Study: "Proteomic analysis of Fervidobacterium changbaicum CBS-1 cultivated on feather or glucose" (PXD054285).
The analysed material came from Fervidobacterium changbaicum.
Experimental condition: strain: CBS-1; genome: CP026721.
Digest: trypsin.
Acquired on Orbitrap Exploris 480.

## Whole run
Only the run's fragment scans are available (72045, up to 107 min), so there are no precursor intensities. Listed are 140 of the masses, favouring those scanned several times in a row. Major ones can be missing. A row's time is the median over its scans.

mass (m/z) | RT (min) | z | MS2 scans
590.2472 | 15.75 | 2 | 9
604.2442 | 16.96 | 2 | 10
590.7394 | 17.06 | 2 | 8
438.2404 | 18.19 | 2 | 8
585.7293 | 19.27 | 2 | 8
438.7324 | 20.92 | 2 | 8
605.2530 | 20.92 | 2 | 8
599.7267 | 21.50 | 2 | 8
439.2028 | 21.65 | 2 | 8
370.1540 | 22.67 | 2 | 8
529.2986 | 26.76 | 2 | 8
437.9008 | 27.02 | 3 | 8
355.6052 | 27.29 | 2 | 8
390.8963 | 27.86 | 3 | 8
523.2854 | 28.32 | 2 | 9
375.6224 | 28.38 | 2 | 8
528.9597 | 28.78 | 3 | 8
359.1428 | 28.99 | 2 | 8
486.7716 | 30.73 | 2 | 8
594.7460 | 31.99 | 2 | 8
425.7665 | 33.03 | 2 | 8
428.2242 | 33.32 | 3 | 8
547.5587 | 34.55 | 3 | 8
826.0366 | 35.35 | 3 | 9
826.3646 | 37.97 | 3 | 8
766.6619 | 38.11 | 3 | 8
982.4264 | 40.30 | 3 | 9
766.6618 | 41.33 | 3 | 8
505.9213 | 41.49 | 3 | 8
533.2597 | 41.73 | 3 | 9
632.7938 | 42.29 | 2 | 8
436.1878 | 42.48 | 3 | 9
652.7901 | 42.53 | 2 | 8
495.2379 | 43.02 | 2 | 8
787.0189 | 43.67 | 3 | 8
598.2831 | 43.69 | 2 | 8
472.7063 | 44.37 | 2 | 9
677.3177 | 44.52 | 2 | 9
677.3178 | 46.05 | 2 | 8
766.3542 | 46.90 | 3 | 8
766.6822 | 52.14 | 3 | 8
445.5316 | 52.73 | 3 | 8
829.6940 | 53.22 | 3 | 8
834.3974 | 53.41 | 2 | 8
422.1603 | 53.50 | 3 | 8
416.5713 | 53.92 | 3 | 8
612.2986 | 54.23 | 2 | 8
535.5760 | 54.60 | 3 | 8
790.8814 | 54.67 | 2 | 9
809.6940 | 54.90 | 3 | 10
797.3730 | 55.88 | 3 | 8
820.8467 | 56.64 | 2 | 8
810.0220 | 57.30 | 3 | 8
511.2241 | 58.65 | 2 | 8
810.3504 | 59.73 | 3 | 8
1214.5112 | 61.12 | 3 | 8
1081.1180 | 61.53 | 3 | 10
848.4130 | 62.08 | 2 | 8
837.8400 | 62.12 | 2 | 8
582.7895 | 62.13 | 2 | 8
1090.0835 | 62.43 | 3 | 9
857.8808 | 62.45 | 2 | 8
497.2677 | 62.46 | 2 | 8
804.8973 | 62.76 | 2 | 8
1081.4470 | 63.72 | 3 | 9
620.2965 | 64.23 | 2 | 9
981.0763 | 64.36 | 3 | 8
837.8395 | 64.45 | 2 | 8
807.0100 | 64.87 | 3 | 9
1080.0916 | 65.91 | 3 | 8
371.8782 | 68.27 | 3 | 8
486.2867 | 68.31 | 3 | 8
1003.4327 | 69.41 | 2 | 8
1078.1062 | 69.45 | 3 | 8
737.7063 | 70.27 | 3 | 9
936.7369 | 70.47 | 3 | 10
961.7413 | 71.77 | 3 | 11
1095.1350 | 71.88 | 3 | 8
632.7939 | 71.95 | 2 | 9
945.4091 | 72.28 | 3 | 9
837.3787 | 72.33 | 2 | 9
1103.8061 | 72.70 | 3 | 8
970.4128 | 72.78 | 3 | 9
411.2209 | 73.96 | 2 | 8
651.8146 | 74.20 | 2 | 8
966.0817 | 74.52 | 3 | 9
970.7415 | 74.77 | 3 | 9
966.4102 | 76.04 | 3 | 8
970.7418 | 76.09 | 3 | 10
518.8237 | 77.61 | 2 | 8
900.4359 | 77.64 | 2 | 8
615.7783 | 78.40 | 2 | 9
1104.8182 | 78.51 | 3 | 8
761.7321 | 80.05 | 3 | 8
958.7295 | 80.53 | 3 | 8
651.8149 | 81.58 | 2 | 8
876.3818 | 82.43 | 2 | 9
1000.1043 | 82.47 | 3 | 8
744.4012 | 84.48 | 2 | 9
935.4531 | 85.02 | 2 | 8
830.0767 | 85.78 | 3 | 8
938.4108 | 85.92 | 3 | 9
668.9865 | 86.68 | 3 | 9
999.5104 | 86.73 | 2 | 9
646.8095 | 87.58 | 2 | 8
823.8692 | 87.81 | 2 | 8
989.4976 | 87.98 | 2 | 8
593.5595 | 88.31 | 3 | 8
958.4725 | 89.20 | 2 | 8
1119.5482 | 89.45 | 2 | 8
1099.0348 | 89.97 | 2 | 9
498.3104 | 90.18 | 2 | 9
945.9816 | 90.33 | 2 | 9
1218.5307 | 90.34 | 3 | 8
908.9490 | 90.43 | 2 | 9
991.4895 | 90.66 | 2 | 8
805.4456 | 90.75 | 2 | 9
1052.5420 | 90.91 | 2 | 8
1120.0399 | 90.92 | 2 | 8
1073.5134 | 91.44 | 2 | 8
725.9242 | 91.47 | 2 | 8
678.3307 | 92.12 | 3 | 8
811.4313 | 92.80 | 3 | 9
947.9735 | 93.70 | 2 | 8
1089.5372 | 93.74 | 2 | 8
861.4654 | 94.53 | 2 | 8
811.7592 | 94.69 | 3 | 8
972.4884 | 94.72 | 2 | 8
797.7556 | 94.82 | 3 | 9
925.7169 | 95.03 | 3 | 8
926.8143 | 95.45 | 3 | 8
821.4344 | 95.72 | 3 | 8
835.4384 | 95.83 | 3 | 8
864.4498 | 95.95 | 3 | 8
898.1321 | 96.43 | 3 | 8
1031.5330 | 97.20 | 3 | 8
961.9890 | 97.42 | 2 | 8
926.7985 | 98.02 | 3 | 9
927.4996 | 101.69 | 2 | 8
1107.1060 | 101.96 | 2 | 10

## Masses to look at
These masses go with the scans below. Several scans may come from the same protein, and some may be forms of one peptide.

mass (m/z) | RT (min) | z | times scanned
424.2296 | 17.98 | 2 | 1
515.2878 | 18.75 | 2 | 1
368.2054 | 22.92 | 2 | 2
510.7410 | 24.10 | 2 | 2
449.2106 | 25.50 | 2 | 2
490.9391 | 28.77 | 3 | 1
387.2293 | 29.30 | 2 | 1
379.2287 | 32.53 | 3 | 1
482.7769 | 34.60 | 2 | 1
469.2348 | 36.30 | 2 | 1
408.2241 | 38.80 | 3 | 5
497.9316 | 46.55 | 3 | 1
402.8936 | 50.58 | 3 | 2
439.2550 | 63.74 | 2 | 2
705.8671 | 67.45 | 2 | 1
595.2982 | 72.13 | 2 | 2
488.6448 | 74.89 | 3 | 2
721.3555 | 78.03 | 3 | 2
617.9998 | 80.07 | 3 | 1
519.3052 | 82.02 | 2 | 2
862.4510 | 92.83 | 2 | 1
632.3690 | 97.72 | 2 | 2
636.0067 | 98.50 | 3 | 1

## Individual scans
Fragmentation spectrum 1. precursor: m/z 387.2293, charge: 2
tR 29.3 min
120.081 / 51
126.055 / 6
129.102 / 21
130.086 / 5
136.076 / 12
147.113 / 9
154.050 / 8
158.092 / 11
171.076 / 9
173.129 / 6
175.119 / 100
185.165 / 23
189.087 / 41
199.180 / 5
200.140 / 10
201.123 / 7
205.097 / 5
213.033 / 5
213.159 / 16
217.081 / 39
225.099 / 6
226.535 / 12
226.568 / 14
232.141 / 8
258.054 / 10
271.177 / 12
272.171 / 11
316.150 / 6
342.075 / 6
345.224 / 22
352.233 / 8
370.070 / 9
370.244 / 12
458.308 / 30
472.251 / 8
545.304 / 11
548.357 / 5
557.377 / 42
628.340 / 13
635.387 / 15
Likeliest peptide: SEVIIGR (0.95)
Assigned peaks: 175.119 [y1], 232.141 [y2], 345.224 [y3], 458.308 [y4], 557.377 [y5], 217.081 [b2], 316.150 [b3], 158.092 [y1-NH3], 189.087 [a2], 185.165 [internal VI-CO], 213.159 [internal VI]

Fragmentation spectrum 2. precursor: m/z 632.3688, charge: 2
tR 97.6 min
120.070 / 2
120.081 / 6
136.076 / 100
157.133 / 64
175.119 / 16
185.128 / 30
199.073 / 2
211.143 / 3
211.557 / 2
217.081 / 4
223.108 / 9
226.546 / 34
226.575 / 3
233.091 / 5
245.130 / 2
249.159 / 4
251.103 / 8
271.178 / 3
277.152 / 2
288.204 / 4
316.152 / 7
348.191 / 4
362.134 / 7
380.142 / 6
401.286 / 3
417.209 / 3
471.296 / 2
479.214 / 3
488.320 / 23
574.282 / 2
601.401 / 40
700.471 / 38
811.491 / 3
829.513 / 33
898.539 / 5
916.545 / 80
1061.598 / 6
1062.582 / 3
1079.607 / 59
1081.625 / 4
Likeliest peptide: ALYSEVISLLR (0.99)
Assigned peaks: 175.119 [y1], 288.204 [y2], 401.286 [y3], 488.320 [y4], 601.401 [y5], 700.471 [y6], 829.513 [y7], 916.545 [y8], 1079.607 [y9], 185.128 [b2], 348.191 [b3], 271.178 [y2-NH3], 471.296 [y4-NH3], 898.539 [y8-H2O], 1061.598 [y9-H2O], 1062.582 [y9-NH3], 417.209 [b4-H2O], 157.133 [a2], 199.073 [internal SE-H2O], 217.081 [internal SE], 223.108 [internal YS-CO], 233.091 [internal YS-H2O], 249.159 [internal LY-CO], 251.103 [internal YS], 277.152 [internal LY], 316.152 [internal SEV], 362.134 [internal YSE-H2O], 380.142 [internal YSE], 479.214 [internal YSEV], 136.076 [imm Y]

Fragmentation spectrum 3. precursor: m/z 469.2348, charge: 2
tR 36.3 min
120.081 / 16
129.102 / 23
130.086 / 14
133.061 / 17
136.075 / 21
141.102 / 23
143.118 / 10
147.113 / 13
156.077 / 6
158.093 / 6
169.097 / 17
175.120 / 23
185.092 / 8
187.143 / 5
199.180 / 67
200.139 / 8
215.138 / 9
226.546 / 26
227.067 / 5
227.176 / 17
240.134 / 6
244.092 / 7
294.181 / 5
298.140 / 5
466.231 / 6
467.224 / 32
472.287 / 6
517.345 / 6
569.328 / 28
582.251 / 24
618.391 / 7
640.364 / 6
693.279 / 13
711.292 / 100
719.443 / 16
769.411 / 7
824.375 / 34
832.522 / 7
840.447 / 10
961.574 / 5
Likeliest peptide: LLEDYER (0.99)
Assigned peaks: 175.120 [y1], 467.224 [y3], 582.251 [y4], 711.292 [y5], 824.375 [y6], 227.176 [b2], 158.093 [y1-NH3], 693.279 [y5-H2O], 199.180 [a2], 136.075 [imm Y]
Another precursor seems to contribute: DQTTEITTTLRK (3+, m/z 469.59): 147.113 [y1], 244.092 [b2], 517.345 [y4], 618.391 [y5], 719.443 [y6], 832.522 [y7]

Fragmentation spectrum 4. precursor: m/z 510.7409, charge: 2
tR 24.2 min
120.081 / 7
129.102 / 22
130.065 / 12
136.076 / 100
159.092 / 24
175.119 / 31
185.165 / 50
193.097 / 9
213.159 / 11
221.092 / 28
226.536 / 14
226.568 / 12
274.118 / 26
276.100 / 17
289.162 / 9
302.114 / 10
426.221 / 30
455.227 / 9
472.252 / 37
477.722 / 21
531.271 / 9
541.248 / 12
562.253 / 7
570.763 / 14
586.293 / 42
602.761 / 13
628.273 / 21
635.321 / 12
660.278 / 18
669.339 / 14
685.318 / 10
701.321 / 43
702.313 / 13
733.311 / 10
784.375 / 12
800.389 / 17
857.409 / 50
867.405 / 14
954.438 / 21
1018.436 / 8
Likeliest peptide: YGVDNPAER (0.99)
Assigned peaks: 175.119 [y1], 472.252 [y4], 586.293 [y5], 701.321 [y6], 800.389 [y7], 857.409 [y8], 221.092 [b2], 455.227 [y4-NH3], 628.273 [b6-H2O], 193.097 [a2], 136.076 [imm Y]
Another precursor seems to contribute: VLDWSM[Oxidation]DKDHNR (3+, m/z 511.24): 213.159 [b2], 289.162 [y2], 426.221 [y3], 541.248 [y4], 669.339 [y5], 1018.436 [y8]

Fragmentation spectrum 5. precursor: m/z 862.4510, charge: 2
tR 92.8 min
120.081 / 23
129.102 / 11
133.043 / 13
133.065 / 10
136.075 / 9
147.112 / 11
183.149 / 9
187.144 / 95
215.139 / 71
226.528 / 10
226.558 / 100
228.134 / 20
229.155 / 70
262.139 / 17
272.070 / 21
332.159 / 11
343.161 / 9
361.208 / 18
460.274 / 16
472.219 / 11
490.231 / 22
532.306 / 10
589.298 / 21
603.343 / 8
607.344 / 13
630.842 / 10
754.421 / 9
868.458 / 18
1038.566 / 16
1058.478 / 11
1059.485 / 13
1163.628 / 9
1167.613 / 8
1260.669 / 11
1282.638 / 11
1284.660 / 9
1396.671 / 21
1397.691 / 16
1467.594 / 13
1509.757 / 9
Likeliest peptide: TIINDEGINFFVVDK (0.99)
Assigned peaks: 147.112 [y1], 262.139 [y2], 361.208 [y3], 460.274 [y4], 607.344 [y5], 754.421 [y6], 868.458 [y7], 1038.566 [y9], 1167.613 [y10], 1282.638 [y11], 1396.671 [y12], 1509.757 [y13], 215.139 [b2], 129.102 [y1-H2O], 187.144 [a2], 228.134 [internal IN], 343.161 [internal IND], 120.081 [imm F]

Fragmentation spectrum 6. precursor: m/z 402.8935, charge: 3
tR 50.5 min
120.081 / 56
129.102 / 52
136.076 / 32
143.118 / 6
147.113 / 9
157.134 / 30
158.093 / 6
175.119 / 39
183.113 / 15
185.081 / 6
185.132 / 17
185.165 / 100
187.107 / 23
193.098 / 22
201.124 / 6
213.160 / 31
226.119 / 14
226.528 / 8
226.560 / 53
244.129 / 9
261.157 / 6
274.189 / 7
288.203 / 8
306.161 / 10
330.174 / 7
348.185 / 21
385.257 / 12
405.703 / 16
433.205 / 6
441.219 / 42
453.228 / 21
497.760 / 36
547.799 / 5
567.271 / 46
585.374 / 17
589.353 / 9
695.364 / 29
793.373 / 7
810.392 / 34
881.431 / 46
Likeliest peptide: LVLADKNFMR (0.99)
Assigned peaks: 175.119 [y1], 306.161 [y2], 453.228 [y3], 567.271 [y4], 695.364 [y5], 348.185 [y5^2+], 810.392 [y6], 405.703 [y6^2+], 881.431 [y7], 441.219 [y7^2+], 497.760 [y8^2+], 213.160 [b2], 158.093 [y1-NH3], 793.373 [y6-NH3], 185.165 [a2], 244.129 [internal DK], 120.081 [imm F]

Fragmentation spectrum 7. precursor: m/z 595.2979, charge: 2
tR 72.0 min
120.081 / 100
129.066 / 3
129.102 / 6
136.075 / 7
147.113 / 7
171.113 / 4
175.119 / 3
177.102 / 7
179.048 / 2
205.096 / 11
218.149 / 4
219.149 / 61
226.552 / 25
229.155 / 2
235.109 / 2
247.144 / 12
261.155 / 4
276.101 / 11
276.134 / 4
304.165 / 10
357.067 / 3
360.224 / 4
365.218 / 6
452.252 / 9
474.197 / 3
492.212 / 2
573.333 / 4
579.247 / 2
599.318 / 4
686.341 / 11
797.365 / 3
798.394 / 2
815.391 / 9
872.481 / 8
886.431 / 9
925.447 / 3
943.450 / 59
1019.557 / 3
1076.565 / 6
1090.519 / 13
Likeliest peptide: VFGAESFSFAK (0.99)
Assigned peaks: 147.113 [y1], 218.149 [y2], 365.218 [y3], 452.252 [y4], 599.318 [y5], 815.391 [y7], 886.431 [y8], 943.450 [y9], 1090.519 [y10], 247.144 [b2], 304.165 [b3], 129.102 [y1-H2O], 925.447 [y9-H2O], 219.149 [a2], 129.066 [internal GA], 177.102 [internal FG-CO], 205.096 [internal FG], 235.109 [internal SF], 276.134 [internal FGA], 120.081 [imm F]

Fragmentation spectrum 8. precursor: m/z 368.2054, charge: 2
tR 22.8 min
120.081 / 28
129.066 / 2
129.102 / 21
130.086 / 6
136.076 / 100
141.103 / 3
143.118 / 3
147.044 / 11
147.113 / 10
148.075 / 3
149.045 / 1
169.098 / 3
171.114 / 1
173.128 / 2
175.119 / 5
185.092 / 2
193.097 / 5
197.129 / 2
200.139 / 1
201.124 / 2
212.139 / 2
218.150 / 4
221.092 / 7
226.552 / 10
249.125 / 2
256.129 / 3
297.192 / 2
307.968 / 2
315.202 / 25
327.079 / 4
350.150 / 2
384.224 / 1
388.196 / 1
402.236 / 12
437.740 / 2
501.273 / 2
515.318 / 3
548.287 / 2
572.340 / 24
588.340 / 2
Likeliest peptide: YGLSPAK (0.99)
Assigned peaks: 147.113 [y1], 218.150 [y2], 315.202 [y3], 402.236 [y4], 515.318 [y5], 572.340 [y6], 221.092 [b2], 129.102 [y1-H2O], 130.086 [y1-NH3], 200.139 [y2-H2O], 201.124 [y2-NH3], 297.192 [y3-H2O], 384.224 [y4-H2O], 193.097 [a2], 141.103 [internal PA-CO], 143.118 [internal GL-CO], 169.098 [internal PA], 171.114 [internal GL], 185.092 [internal SP], 256.129 [internal SPA], 136.076 [imm Y]

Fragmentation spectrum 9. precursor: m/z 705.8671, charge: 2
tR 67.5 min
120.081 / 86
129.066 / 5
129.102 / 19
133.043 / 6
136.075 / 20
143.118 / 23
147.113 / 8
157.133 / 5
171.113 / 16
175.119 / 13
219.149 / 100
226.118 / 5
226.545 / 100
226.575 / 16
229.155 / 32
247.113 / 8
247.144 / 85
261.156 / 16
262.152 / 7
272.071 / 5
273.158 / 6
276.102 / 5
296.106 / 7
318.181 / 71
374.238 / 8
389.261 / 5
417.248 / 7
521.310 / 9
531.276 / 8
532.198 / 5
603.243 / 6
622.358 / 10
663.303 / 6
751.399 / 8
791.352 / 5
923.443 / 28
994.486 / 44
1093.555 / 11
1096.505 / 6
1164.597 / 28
Likeliest peptide: FVAVAGDETFLNK (0.99)
Assigned peaks: 147.113 [y1], 261.156 [y2], 374.238 [y3], 521.310 [y4], 622.358 [y5], 751.399 [y6], 923.443 [y8], 994.486 [y9], 1093.555 [y10], 1164.597 [y11], 247.144 [b2], 318.181 [b3], 417.248 [b4], 129.102 [y1-H2O], 219.149 [a2], 129.066 [internal AG], 143.118 [internal VA-CO], 171.113 [internal VA], 120.081 [imm F]

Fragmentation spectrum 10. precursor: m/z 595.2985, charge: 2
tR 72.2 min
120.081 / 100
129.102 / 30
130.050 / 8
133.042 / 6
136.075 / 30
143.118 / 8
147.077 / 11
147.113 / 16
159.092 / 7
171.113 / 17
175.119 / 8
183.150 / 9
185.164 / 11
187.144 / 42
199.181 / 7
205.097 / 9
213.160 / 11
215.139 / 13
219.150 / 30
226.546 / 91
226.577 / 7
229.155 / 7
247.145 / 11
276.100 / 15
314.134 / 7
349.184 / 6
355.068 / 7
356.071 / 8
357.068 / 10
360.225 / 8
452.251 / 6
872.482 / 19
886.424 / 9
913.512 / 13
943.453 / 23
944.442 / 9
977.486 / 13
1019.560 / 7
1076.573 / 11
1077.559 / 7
Same precursor as scan 7 and at about the same time. Shared peaks include that scan's b2, y1, y4, y8 and y9.
Likeliest peptide: VFGAESFSFAK (0.90)
Assigned peaks: 147.113 [y1], 452.251 [y4], 886.424 [y8], 943.453 [y9], 247.145 [b2], 129.102 [y1-H2O], 219.150 [a2], 120.081 [imm F]

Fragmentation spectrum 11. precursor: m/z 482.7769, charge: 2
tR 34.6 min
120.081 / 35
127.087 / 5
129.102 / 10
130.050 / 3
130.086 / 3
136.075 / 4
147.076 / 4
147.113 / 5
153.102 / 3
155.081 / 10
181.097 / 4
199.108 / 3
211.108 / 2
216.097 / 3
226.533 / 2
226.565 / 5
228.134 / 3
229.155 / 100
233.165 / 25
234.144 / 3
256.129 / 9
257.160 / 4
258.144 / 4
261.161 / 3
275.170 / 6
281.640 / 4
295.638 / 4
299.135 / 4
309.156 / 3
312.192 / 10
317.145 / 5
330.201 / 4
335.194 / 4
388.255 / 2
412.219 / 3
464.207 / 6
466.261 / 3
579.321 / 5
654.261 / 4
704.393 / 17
Likeliest peptide: FITNTIQK (0.98)
Assigned peaks: 147.113 [y1], 275.170 [y2], 388.255 [y3], 704.393 [y6], 261.161 [b2], 129.102 [y1-H2O], 130.086 [y1-NH3], 257.160 [y2-H2O], 258.144 [y2-NH3], 233.165 [a2], 299.135 [internal TNT-H2O], 317.145 [internal TNT], 120.081 [imm F]

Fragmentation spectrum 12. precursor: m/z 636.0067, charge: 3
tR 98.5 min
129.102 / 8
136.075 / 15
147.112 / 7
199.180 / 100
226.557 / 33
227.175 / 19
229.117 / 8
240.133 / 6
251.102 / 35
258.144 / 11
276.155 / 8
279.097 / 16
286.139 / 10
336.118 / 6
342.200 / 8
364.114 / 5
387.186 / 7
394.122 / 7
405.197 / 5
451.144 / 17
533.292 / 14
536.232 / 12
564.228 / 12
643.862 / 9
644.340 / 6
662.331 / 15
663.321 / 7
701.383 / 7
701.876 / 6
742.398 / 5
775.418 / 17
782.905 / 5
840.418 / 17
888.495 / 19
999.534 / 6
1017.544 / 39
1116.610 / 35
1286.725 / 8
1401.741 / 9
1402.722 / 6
Likeliest peptide: LIDYDGLVELIEKEEK (0.99)
Assigned peaks: 147.112 [y1], 276.155 [y2], 405.197 [y3], 533.292 [y4], 662.331 [y5], 775.418 [y6], 888.495 [y7], 1017.544 [y8], 1116.610 [y9], 1286.725 [y11], 643.862 [y11^2+], 1401.741 [y12], 782.905 [y13^2+], 840.418 [y14^2+], 227.175 [b2], 342.200 [b3], 129.102 [y1-H2O], 258.144 [y2-H2O], 387.186 [y3-H2O], 999.534 [y8-H2O], 742.398 [b13-H2O^2+], 199.180 [a2], 229.117 [internal ID], 251.102 [internal DY-CO], 279.097 [internal DY], 286.139 [internal DGL], 336.118 [internal YDG], 394.122 [internal DYD], 451.144 [internal DYDG], 136.075 [imm Y]

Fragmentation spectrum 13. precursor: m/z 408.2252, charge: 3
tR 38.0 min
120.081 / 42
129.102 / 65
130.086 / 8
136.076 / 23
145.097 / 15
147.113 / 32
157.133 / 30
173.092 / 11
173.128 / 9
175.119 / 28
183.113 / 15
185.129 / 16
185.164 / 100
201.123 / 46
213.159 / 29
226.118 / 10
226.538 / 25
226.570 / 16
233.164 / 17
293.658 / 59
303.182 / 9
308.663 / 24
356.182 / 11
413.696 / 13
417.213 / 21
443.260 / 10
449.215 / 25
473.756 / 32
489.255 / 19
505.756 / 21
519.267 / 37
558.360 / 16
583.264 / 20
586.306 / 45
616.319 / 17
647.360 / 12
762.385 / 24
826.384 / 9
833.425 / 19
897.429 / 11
Compared with scan 6, this peptide measures about 16.00 Da heavier. Recurring here: that scan's b2 and y1. Moved by the same mass, divided by the ion's charge: that scan's y4 to 583.264, y5^2+ to 356.182, y6 to 826.384, y6^2+ to 413.696, y7 to 897.429.
Likeliest peptide: LVLADKNFM[Oxidation]R (0.99)
Assigned peaks: 175.119 [y1], 583.264 [y4], 356.182 [y5^2+], 826.384 [y6], 413.696 [y6^2+], 897.429 [y7], 449.215 [y7^2+], 505.756 [y8^2+], 213.159 [b2], 519.267 [y4-CH4SO], 647.360 [y5-CH4SO], 762.385 [y6-CH4SO], 833.425 [y7-CH4SO], 417.213 [y7-CH4SO^2+], 473.756 [y8-CH4SO^2+], 185.164 [a2], 120.081 [imm F]

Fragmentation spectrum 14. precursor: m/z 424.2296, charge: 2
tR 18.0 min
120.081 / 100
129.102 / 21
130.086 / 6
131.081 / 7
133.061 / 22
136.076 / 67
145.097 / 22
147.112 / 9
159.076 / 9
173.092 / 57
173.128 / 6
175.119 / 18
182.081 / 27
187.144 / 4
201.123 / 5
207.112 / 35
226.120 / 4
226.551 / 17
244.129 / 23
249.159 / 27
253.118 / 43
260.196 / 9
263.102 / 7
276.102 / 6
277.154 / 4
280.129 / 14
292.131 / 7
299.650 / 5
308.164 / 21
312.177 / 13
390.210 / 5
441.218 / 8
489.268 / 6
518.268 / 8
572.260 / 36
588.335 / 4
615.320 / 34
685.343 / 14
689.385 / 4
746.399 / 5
Likeliest peptide: TGTVNDLK (0.90)
Assigned peaks: 147.112 [y1], 260.196 [y2], 489.268 [y4], 588.335 [y5], 689.385 [y6], 746.399 [y7], 159.076 [b2], 129.102 [y1-H2O], 130.086 [y1-NH3], 131.081 [a2]

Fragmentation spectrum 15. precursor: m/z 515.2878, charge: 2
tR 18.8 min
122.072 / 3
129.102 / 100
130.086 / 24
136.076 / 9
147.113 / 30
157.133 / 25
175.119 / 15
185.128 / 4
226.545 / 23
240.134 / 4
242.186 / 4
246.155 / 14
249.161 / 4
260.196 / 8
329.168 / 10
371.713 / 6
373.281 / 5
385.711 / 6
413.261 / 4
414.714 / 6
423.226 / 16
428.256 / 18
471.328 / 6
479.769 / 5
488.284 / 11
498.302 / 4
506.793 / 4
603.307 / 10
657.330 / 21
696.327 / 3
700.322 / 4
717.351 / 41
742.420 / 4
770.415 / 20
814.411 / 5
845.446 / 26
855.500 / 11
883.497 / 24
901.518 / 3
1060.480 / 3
Likeliest peptide: ALKNDLEAR (0.99)
Assigned peaks: 175.119 [y1], 246.155 [y2], 488.284 [y4], 603.307 [y5], 717.351 [y6], 845.446 [y7], 423.226 [y7^2+], 479.769 [y8^2+], 185.128 [b2], 700.322 [y6-NH3], 414.714 [y7-NH3^2+], 157.133 [a2]

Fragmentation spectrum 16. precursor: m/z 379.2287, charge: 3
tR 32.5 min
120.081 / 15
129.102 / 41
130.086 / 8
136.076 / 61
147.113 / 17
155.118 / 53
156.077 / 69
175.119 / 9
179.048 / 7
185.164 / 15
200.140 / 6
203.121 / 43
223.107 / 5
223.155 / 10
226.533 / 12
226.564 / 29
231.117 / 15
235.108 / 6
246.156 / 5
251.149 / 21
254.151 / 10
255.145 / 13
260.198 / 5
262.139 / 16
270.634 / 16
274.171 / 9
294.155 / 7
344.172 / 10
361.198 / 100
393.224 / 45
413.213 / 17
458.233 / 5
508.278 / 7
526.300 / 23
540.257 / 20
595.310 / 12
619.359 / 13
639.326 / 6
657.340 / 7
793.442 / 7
Likeliest peptide: LTKAEVYALK (0.60)
Assigned peaks: 147.113 [y1], 260.198 [y2], 793.442 [y7], 129.102 [y1-H2O], 130.086 [y1-NH3], 136.076 [imm Y]

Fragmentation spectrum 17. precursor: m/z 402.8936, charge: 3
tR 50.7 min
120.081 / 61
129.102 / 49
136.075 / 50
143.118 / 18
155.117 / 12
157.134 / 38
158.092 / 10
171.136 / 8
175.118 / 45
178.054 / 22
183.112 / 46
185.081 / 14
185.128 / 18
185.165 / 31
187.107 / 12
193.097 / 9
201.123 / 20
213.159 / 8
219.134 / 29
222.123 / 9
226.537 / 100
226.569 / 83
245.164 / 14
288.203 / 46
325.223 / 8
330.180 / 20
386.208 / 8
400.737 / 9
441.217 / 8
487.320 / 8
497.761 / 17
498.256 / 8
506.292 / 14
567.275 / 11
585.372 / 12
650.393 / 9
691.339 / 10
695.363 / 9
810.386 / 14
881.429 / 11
The same precursor as scan 6 and at about the same time. Recurring here: that scan's b2, y1, y4, y5, y6, y7, y7^2+ and y8^2+.
Likeliest peptide: LVLADKNFMR (0.99)
Assigned peaks: 175.118 [y1], 567.275 [y4], 695.363 [y5], 810.386 [y6], 881.429 [y7], 441.217 [y7^2+], 497.761 [y8^2+], 213.159 [b2], 158.092 [y1-NH3], 185.165 [a2], 120.081 [imm F]

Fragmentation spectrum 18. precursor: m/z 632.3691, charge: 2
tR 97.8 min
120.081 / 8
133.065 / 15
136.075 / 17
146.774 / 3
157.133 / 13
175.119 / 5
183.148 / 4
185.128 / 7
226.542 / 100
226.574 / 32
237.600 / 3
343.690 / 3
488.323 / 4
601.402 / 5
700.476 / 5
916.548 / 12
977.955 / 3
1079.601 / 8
The same precursor as scan 2 and at about the same time. Recurring here: scan 2's b2, y1, y4, y5, y6, y8 and y9.
Likeliest peptide: ALYSEVISLLR (0.99)
Assigned peaks: 175.119 [y1], 488.323 [y4], 601.402 [y5], 700.476 [y6], 916.548 [y8], 1079.601 [y9], 185.128 [b2], 157.133 [a2], 136.075 [imm Y]

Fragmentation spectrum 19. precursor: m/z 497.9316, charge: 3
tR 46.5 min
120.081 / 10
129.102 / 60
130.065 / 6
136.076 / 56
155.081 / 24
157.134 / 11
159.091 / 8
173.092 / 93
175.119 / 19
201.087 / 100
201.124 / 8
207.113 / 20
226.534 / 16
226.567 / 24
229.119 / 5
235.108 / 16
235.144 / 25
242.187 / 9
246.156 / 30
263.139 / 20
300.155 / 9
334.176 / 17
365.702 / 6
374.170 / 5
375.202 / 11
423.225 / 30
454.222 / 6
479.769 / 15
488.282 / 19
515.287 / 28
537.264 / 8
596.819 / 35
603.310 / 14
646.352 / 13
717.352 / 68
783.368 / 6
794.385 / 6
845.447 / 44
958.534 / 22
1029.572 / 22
Relative to scan 15, this peptide measures about 462.21 Da heavier. Shared peaks include scan 15's y1, y2, y4, y5, y6, y7, y7^2+ and y8^2+.
Likeliest peptide: AEVYALKNDLEAR (0.99)
Assigned peaks: 175.119 [y1], 246.156 [y2], 375.202 [y3], 488.282 [y4], 603.310 [y5], 717.352 [y6], 845.447 [y7], 423.225 [y7^2+], 958.534 [y8], 479.769 [y8^2+], 1029.572 [y9], 515.287 [y9^2+], 596.819 [y10^2+], 646.352 [y11^2+], 201.087 [b2], 300.155 [b3], 173.092 [a2], 201.124 [internal EV-CO], 207.113 [internal YA-CO], 229.119 [internal EV], 235.108 [internal YA], 235.144 [internal VY-CO], 242.187 [internal LK], 263.139 [internal VY], 334.176 [internal VYA], 136.076 [imm Y]

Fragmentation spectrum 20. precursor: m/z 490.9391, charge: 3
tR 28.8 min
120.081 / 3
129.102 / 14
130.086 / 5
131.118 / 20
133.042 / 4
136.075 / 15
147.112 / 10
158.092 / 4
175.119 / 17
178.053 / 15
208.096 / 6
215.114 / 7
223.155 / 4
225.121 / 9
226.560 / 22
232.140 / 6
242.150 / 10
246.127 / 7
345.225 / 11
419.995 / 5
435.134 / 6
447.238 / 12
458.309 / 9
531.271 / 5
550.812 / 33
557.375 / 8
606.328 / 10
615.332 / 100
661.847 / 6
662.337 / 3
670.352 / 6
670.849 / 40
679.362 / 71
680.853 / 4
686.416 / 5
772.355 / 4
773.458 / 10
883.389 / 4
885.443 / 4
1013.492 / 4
Compared with scan 1, the neutral mass is about 697.35 Da heavier. Shared peaks include scan 1's y1, y2, y3, y4 and y5. Moved by the same mass: that scan's b3 to 1013.492 (b9 here).
Likeliest peptide: IQEGNRSEVIIGR (0.99)
Assigned peaks: 175.119 [y1], 232.140 [y2], 345.225 [y3], 458.309 [y4], 557.375 [y5], 686.416 [y6], 773.458 [y7], 550.812 [y10^2+], 615.332 [y11^2+], 679.362 [y12^2+], 242.150 [b2], 1013.492 [b9], 158.092 [y1-NH3], 215.114 [y2-NH3], 606.328 [y11-H2O^2+], 670.352 [y12-H2O^2+], 670.849 [y12-NH3^2+], 225.121 [b2-NH3]

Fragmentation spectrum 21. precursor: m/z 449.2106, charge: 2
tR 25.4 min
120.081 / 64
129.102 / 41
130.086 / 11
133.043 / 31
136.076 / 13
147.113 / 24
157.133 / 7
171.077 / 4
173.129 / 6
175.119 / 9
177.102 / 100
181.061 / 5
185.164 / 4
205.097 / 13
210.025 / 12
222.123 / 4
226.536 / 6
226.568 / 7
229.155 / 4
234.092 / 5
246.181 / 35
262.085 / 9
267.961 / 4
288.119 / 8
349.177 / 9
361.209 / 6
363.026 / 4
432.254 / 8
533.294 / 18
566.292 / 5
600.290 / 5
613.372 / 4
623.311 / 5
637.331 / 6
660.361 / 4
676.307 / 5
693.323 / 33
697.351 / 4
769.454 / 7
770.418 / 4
Likeliest peptide: GFC[Carbamidomethyl]TADVK (0.99)
Assigned peaks: 147.113 [y1], 246.181 [y2], 361.209 [y3], 533.294 [y5], 693.323 [y6], 205.097 [b2], 129.102 [y1-H2O], 130.086 [y1-NH3], 229.155 [y2-NH3], 177.102 [a2], 234.092 [internal C[Carbamidomethyl]T-CO], 262.085 [internal C[Carbamidomethyl]T], 288.119 [internal TAD], 120.081 [imm F], 133.043 [imm C(cam)]

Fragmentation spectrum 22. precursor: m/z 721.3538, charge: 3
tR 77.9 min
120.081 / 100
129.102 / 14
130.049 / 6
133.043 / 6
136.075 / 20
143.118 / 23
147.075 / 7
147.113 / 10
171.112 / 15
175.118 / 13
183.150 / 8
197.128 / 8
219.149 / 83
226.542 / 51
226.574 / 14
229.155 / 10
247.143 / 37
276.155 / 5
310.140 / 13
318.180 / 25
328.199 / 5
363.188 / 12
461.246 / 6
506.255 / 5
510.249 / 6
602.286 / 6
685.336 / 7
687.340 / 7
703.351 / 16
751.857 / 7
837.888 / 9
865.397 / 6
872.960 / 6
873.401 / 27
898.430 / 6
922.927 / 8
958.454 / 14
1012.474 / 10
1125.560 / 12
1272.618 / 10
Compared with scan 9, the neutral mass is about 751.32 Da heavier. The peaks in common include scan 9's b2, b3 and y1. Moved by the same mass: scan 9's y2 to 1012.474 (y8 here), y3 to 1125.560 (y9 here), y4 to 1272.618 (y10 here).
Likeliest peptide: FVAVAGDETFLNKEMFSEK (0.99)
Assigned peaks: 147.113 [y1], 276.155 [y2], 363.188 [y3], 510.249 [y4], 898.430 [y7], 1012.474 [y8], 1125.560 [y9], 1272.618 [y10], 687.340 [y11^2+], 751.857 [y12^2+], 837.888 [y14^2+], 873.401 [y15^2+], 922.927 [y16^2+], 958.454 [y17^2+], 247.143 [b2], 318.180 [b3], 129.102 [y1-H2O], 219.149 [a2], 143.118 [internal VA-CO], 171.112 [internal VA], 120.081 [imm F]

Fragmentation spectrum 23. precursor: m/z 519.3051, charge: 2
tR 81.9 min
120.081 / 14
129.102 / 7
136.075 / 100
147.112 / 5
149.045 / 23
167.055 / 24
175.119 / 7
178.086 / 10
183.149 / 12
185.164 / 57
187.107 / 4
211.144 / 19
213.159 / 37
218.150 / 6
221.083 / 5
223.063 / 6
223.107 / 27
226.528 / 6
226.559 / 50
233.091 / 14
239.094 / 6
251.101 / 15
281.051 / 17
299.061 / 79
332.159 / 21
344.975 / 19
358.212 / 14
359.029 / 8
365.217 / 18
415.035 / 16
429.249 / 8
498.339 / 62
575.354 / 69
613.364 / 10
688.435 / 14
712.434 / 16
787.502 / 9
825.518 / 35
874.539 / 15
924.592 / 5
Likeliest peptide: YSVIPLFAK (0.99)
Assigned peaks: 147.112 [y1], 218.150 [y2], 365.217 [y3], 575.354 [y5], 688.435 [y6], 787.502 [y7], 874.539 [y8], 251.101 [b2], 129.102 [y1-H2O], 233.091 [b2-H2O], 332.159 [b3-H2O], 223.107 [a2], 358.212 [internal PLF], 429.249 [internal PLFA], 120.081 [imm F], 136.075 [imm Y]

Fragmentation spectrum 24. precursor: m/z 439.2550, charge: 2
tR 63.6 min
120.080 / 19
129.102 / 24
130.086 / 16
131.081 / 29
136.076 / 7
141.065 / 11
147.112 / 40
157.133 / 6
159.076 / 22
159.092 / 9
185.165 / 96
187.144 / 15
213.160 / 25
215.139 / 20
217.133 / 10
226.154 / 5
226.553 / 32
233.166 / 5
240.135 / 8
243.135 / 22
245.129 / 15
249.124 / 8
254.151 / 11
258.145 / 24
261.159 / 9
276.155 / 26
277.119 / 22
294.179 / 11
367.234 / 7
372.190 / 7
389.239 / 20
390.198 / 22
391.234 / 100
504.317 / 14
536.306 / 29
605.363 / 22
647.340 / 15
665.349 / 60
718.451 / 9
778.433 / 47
Likeliest peptide: VLEFLEK (0.99)
Assigned peaks: 147.112 [y1], 276.155 [y2], 389.239 [y3], 536.306 [y4], 665.349 [y5], 778.433 [y6], 213.160 [b2], 129.102 [y1-H2O], 130.086 [y1-NH3], 258.145 [y2-H2O], 647.340 [y5-H2O], 185.165 [a2], 215.139 [internal LE-CO], 233.166 [internal FL-CO], 243.135 [internal LE], 249.124 [internal EF-CO], 261.159 [internal FL], 277.119 [internal EF], 120.080 [imm F]

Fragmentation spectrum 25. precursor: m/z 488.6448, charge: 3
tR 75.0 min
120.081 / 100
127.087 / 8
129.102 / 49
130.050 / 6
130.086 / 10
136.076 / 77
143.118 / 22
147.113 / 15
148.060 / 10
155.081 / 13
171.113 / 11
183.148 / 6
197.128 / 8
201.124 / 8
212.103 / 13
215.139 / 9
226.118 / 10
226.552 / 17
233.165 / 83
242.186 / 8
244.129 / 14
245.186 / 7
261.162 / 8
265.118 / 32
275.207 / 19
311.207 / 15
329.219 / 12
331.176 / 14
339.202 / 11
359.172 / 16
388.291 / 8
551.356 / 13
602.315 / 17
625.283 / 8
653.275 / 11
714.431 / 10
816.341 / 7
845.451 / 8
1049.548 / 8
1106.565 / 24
Likeliest peptide: not identified

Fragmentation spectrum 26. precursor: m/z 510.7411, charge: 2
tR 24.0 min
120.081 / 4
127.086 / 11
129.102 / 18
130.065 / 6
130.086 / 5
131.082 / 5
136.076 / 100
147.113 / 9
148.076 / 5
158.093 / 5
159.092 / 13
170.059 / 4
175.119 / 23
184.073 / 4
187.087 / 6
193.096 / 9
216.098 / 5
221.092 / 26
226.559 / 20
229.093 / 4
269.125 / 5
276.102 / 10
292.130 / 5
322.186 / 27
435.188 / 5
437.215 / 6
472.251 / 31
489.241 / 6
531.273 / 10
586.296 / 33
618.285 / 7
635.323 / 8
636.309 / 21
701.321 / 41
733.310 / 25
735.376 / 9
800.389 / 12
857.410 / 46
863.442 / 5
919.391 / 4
The same precursor as scan 4 and at about the same time. Shared peaks include that scan's b2, y1, y4, y5, y6, y7 and y8.
Likeliest peptide: YGVDNPAER (0.99)
Assigned peaks: 175.119 [y1], 472.251 [y4], 586.296 [y5], 701.321 [y6], 800.389 [y7], 857.410 [y8], 221.092 [b2], 435.188 [b4], 158.093 [y1-NH3], 193.096 [a2], 136.076 [imm Y]
Another precursor seems to contribute: VWDEAENR (2+, m/z 509.73): 489.241 [y4], 618.285 [y5], 733.310 [y6], 919.391 [y7]

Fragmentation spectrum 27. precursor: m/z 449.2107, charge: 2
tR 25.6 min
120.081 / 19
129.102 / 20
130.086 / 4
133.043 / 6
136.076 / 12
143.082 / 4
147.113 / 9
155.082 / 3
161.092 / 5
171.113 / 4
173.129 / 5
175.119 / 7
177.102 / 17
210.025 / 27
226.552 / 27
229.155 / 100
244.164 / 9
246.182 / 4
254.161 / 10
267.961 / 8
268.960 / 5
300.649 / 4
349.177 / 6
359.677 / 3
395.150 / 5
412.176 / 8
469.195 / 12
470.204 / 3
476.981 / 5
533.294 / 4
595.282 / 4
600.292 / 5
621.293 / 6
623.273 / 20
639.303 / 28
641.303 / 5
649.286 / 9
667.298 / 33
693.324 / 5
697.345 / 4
Same precursor as scan 21 and at about the same time. Shared peaks include that scan's y1, y2, y5 and y6.
Likeliest peptide: GFC[Carbamidomethyl]TADVK (0.98)
Assigned peaks: 147.113 [y1], 246.182 [y2], 533.294 [y5], 693.324 [y6], 129.102 [y1-H2O], 130.086 [y1-NH3], 229.155 [y2-NH3], 177.102 [a2], 120.081 [imm F], 133.043 [imm C(cam)]

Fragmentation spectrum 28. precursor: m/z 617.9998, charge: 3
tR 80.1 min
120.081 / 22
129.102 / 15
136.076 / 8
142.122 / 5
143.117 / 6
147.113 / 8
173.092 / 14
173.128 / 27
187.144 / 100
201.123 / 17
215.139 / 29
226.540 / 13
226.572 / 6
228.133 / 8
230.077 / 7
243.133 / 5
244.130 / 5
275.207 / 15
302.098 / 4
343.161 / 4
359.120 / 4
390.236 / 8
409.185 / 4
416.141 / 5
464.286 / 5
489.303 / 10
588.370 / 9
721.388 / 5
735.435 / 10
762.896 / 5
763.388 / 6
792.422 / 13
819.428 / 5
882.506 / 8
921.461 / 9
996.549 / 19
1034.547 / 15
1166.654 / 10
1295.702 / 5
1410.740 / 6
Compared with scan 5, this peptide measures about 128.09 Da heavier. Shared peaks include that scan's b2 and y1. Shifted by that mass: scan 5's y2 to 390.236 (y3 here), y3 to 489.303 (y4 here), y4 to 588.370 (y5 here), y5 to 735.435 (y6 here), y6 to 882.506 (y7 here).
Likeliest peptide: TIINDEGINFFVVDKK (0.99)
Assigned peaks: 147.113 [y1], 275.207 [y2], 390.236 [y3], 489.303 [y4], 588.370 [y5], 735.435 [y6], 882.506 [y7], 996.549 [y8], 1166.654 [y10], 1295.702 [y11], 819.428 [y14^2+], 215.139 [b2], 129.102 [y1-H2O], 187.144 [a2], 228.133 [internal IN], 230.077 [internal ND], 244.130 [internal DK], 302.098 [internal DEG], 343.161 [internal IND], 359.120 [internal NDE], 409.185 [internal NFF], 416.141 [internal NDEG], 120.081 [imm F]
Another precursor seems to contribute: TVLEAAADLGFK (2+, m/z 617.84): 201.123 [b2], 464.286 [y4], 721.388 [y7], 792.422 [y8], 921.461 [y9], 1034.547 [y10]

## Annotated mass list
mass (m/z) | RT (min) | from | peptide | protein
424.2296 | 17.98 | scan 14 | TGTVNDLK | MFS transporter (A0AAE6CD01)
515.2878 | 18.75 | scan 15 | ALKNDLEAR | dsrH
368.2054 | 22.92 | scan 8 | YGLSPAK | DUF4895 domain-containing protein (A0AAE5XB88)
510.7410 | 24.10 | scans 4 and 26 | YGVDNPAER | dsrH
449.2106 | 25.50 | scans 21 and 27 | GFC[Carbamidomethyl]TADVK | dsrH
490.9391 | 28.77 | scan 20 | IQEGNRSEVIIGR | MFS transporter (A0AAE6CD01)
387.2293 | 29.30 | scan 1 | SEVIIGR | MFS transporter (A0AAE6CD01)
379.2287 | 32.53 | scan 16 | LTKAEVYALK (uncertain) | dsrH, if the peptide is right
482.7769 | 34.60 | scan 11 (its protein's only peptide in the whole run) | FITNTIQK | MFS transporter (A0ABX5QTH3) (rests on one peptide)
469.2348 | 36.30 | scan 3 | LLEDYER | DUF4895 domain-containing protein (A0AAE5XB88)
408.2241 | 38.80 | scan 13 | LVLADKNFM[Oxidation]R | MFS transporter (A0AAE6CD01)
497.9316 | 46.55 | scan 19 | AEVYALKNDLEAR | dsrH
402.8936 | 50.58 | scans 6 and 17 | LVLADKNFMR | MFS transporter (A0AAE6CD01)
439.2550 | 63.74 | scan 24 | VLEFLEK | DUF4895 domain-containing protein (A0AAE5XB88)
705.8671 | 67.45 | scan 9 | FVAVAGDETFLNK | DUF4895 domain-containing protein (A0AAE5XB88)
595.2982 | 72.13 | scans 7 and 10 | VFGAESFSFAK | DUF4895 domain-containing protein (A0AAE5XB88)
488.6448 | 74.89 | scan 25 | no label | -
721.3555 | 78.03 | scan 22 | FVAVAGDETFLNKEMFSEK | DUF4895 domain-containing protein (A0AAE5XB88)
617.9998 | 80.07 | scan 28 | TIINDEGINFFVVDKK | DUF4895 domain-containing protein (A0AAE5XB88)
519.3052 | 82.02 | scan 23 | YSVIPLFAK | MFS transporter (A0AAE6CD01)
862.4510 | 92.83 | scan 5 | TIINDEGINFFVVDK | DUF4895 domain-containing protein (A0AAE5XB88)
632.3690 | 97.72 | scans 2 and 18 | ALYSEVISLLR | DUF4895 domain-containing protein (A0AAE5XB88)
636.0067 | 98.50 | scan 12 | LIDYDGLVELIEKEEK | dsrH

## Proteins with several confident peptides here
- Scans 1, 6, 13, 14, 17, 20 and 23: 5 peptides of MFS transporter (CBS1_00410, A0AAE6CD01). These scans cover residues 205-222, 399-407 and 435-447 of its 454 residues.
- Scans 2, 3, 5, 7, 8, 9, 10, 18, 22, 24 and 28: 9 peptides of DUF4895 domain-containing protein (CBS1_06815, A0AAE5XB88). These scans cover residues 127-156, 162-168, 179-194, 201-211, 214-220 and 251-257 of its 266 residues.
- Scans 4, 12, 15, 19, 21, 26 and 27: 5 peptides of Sulfurtransferase complex subunit TusB (dsrH, A0ABX5QQV2). These scans cover residues 8-16, 49-69 and 73-88 of its 91 residues. Scan 16 may belong here too.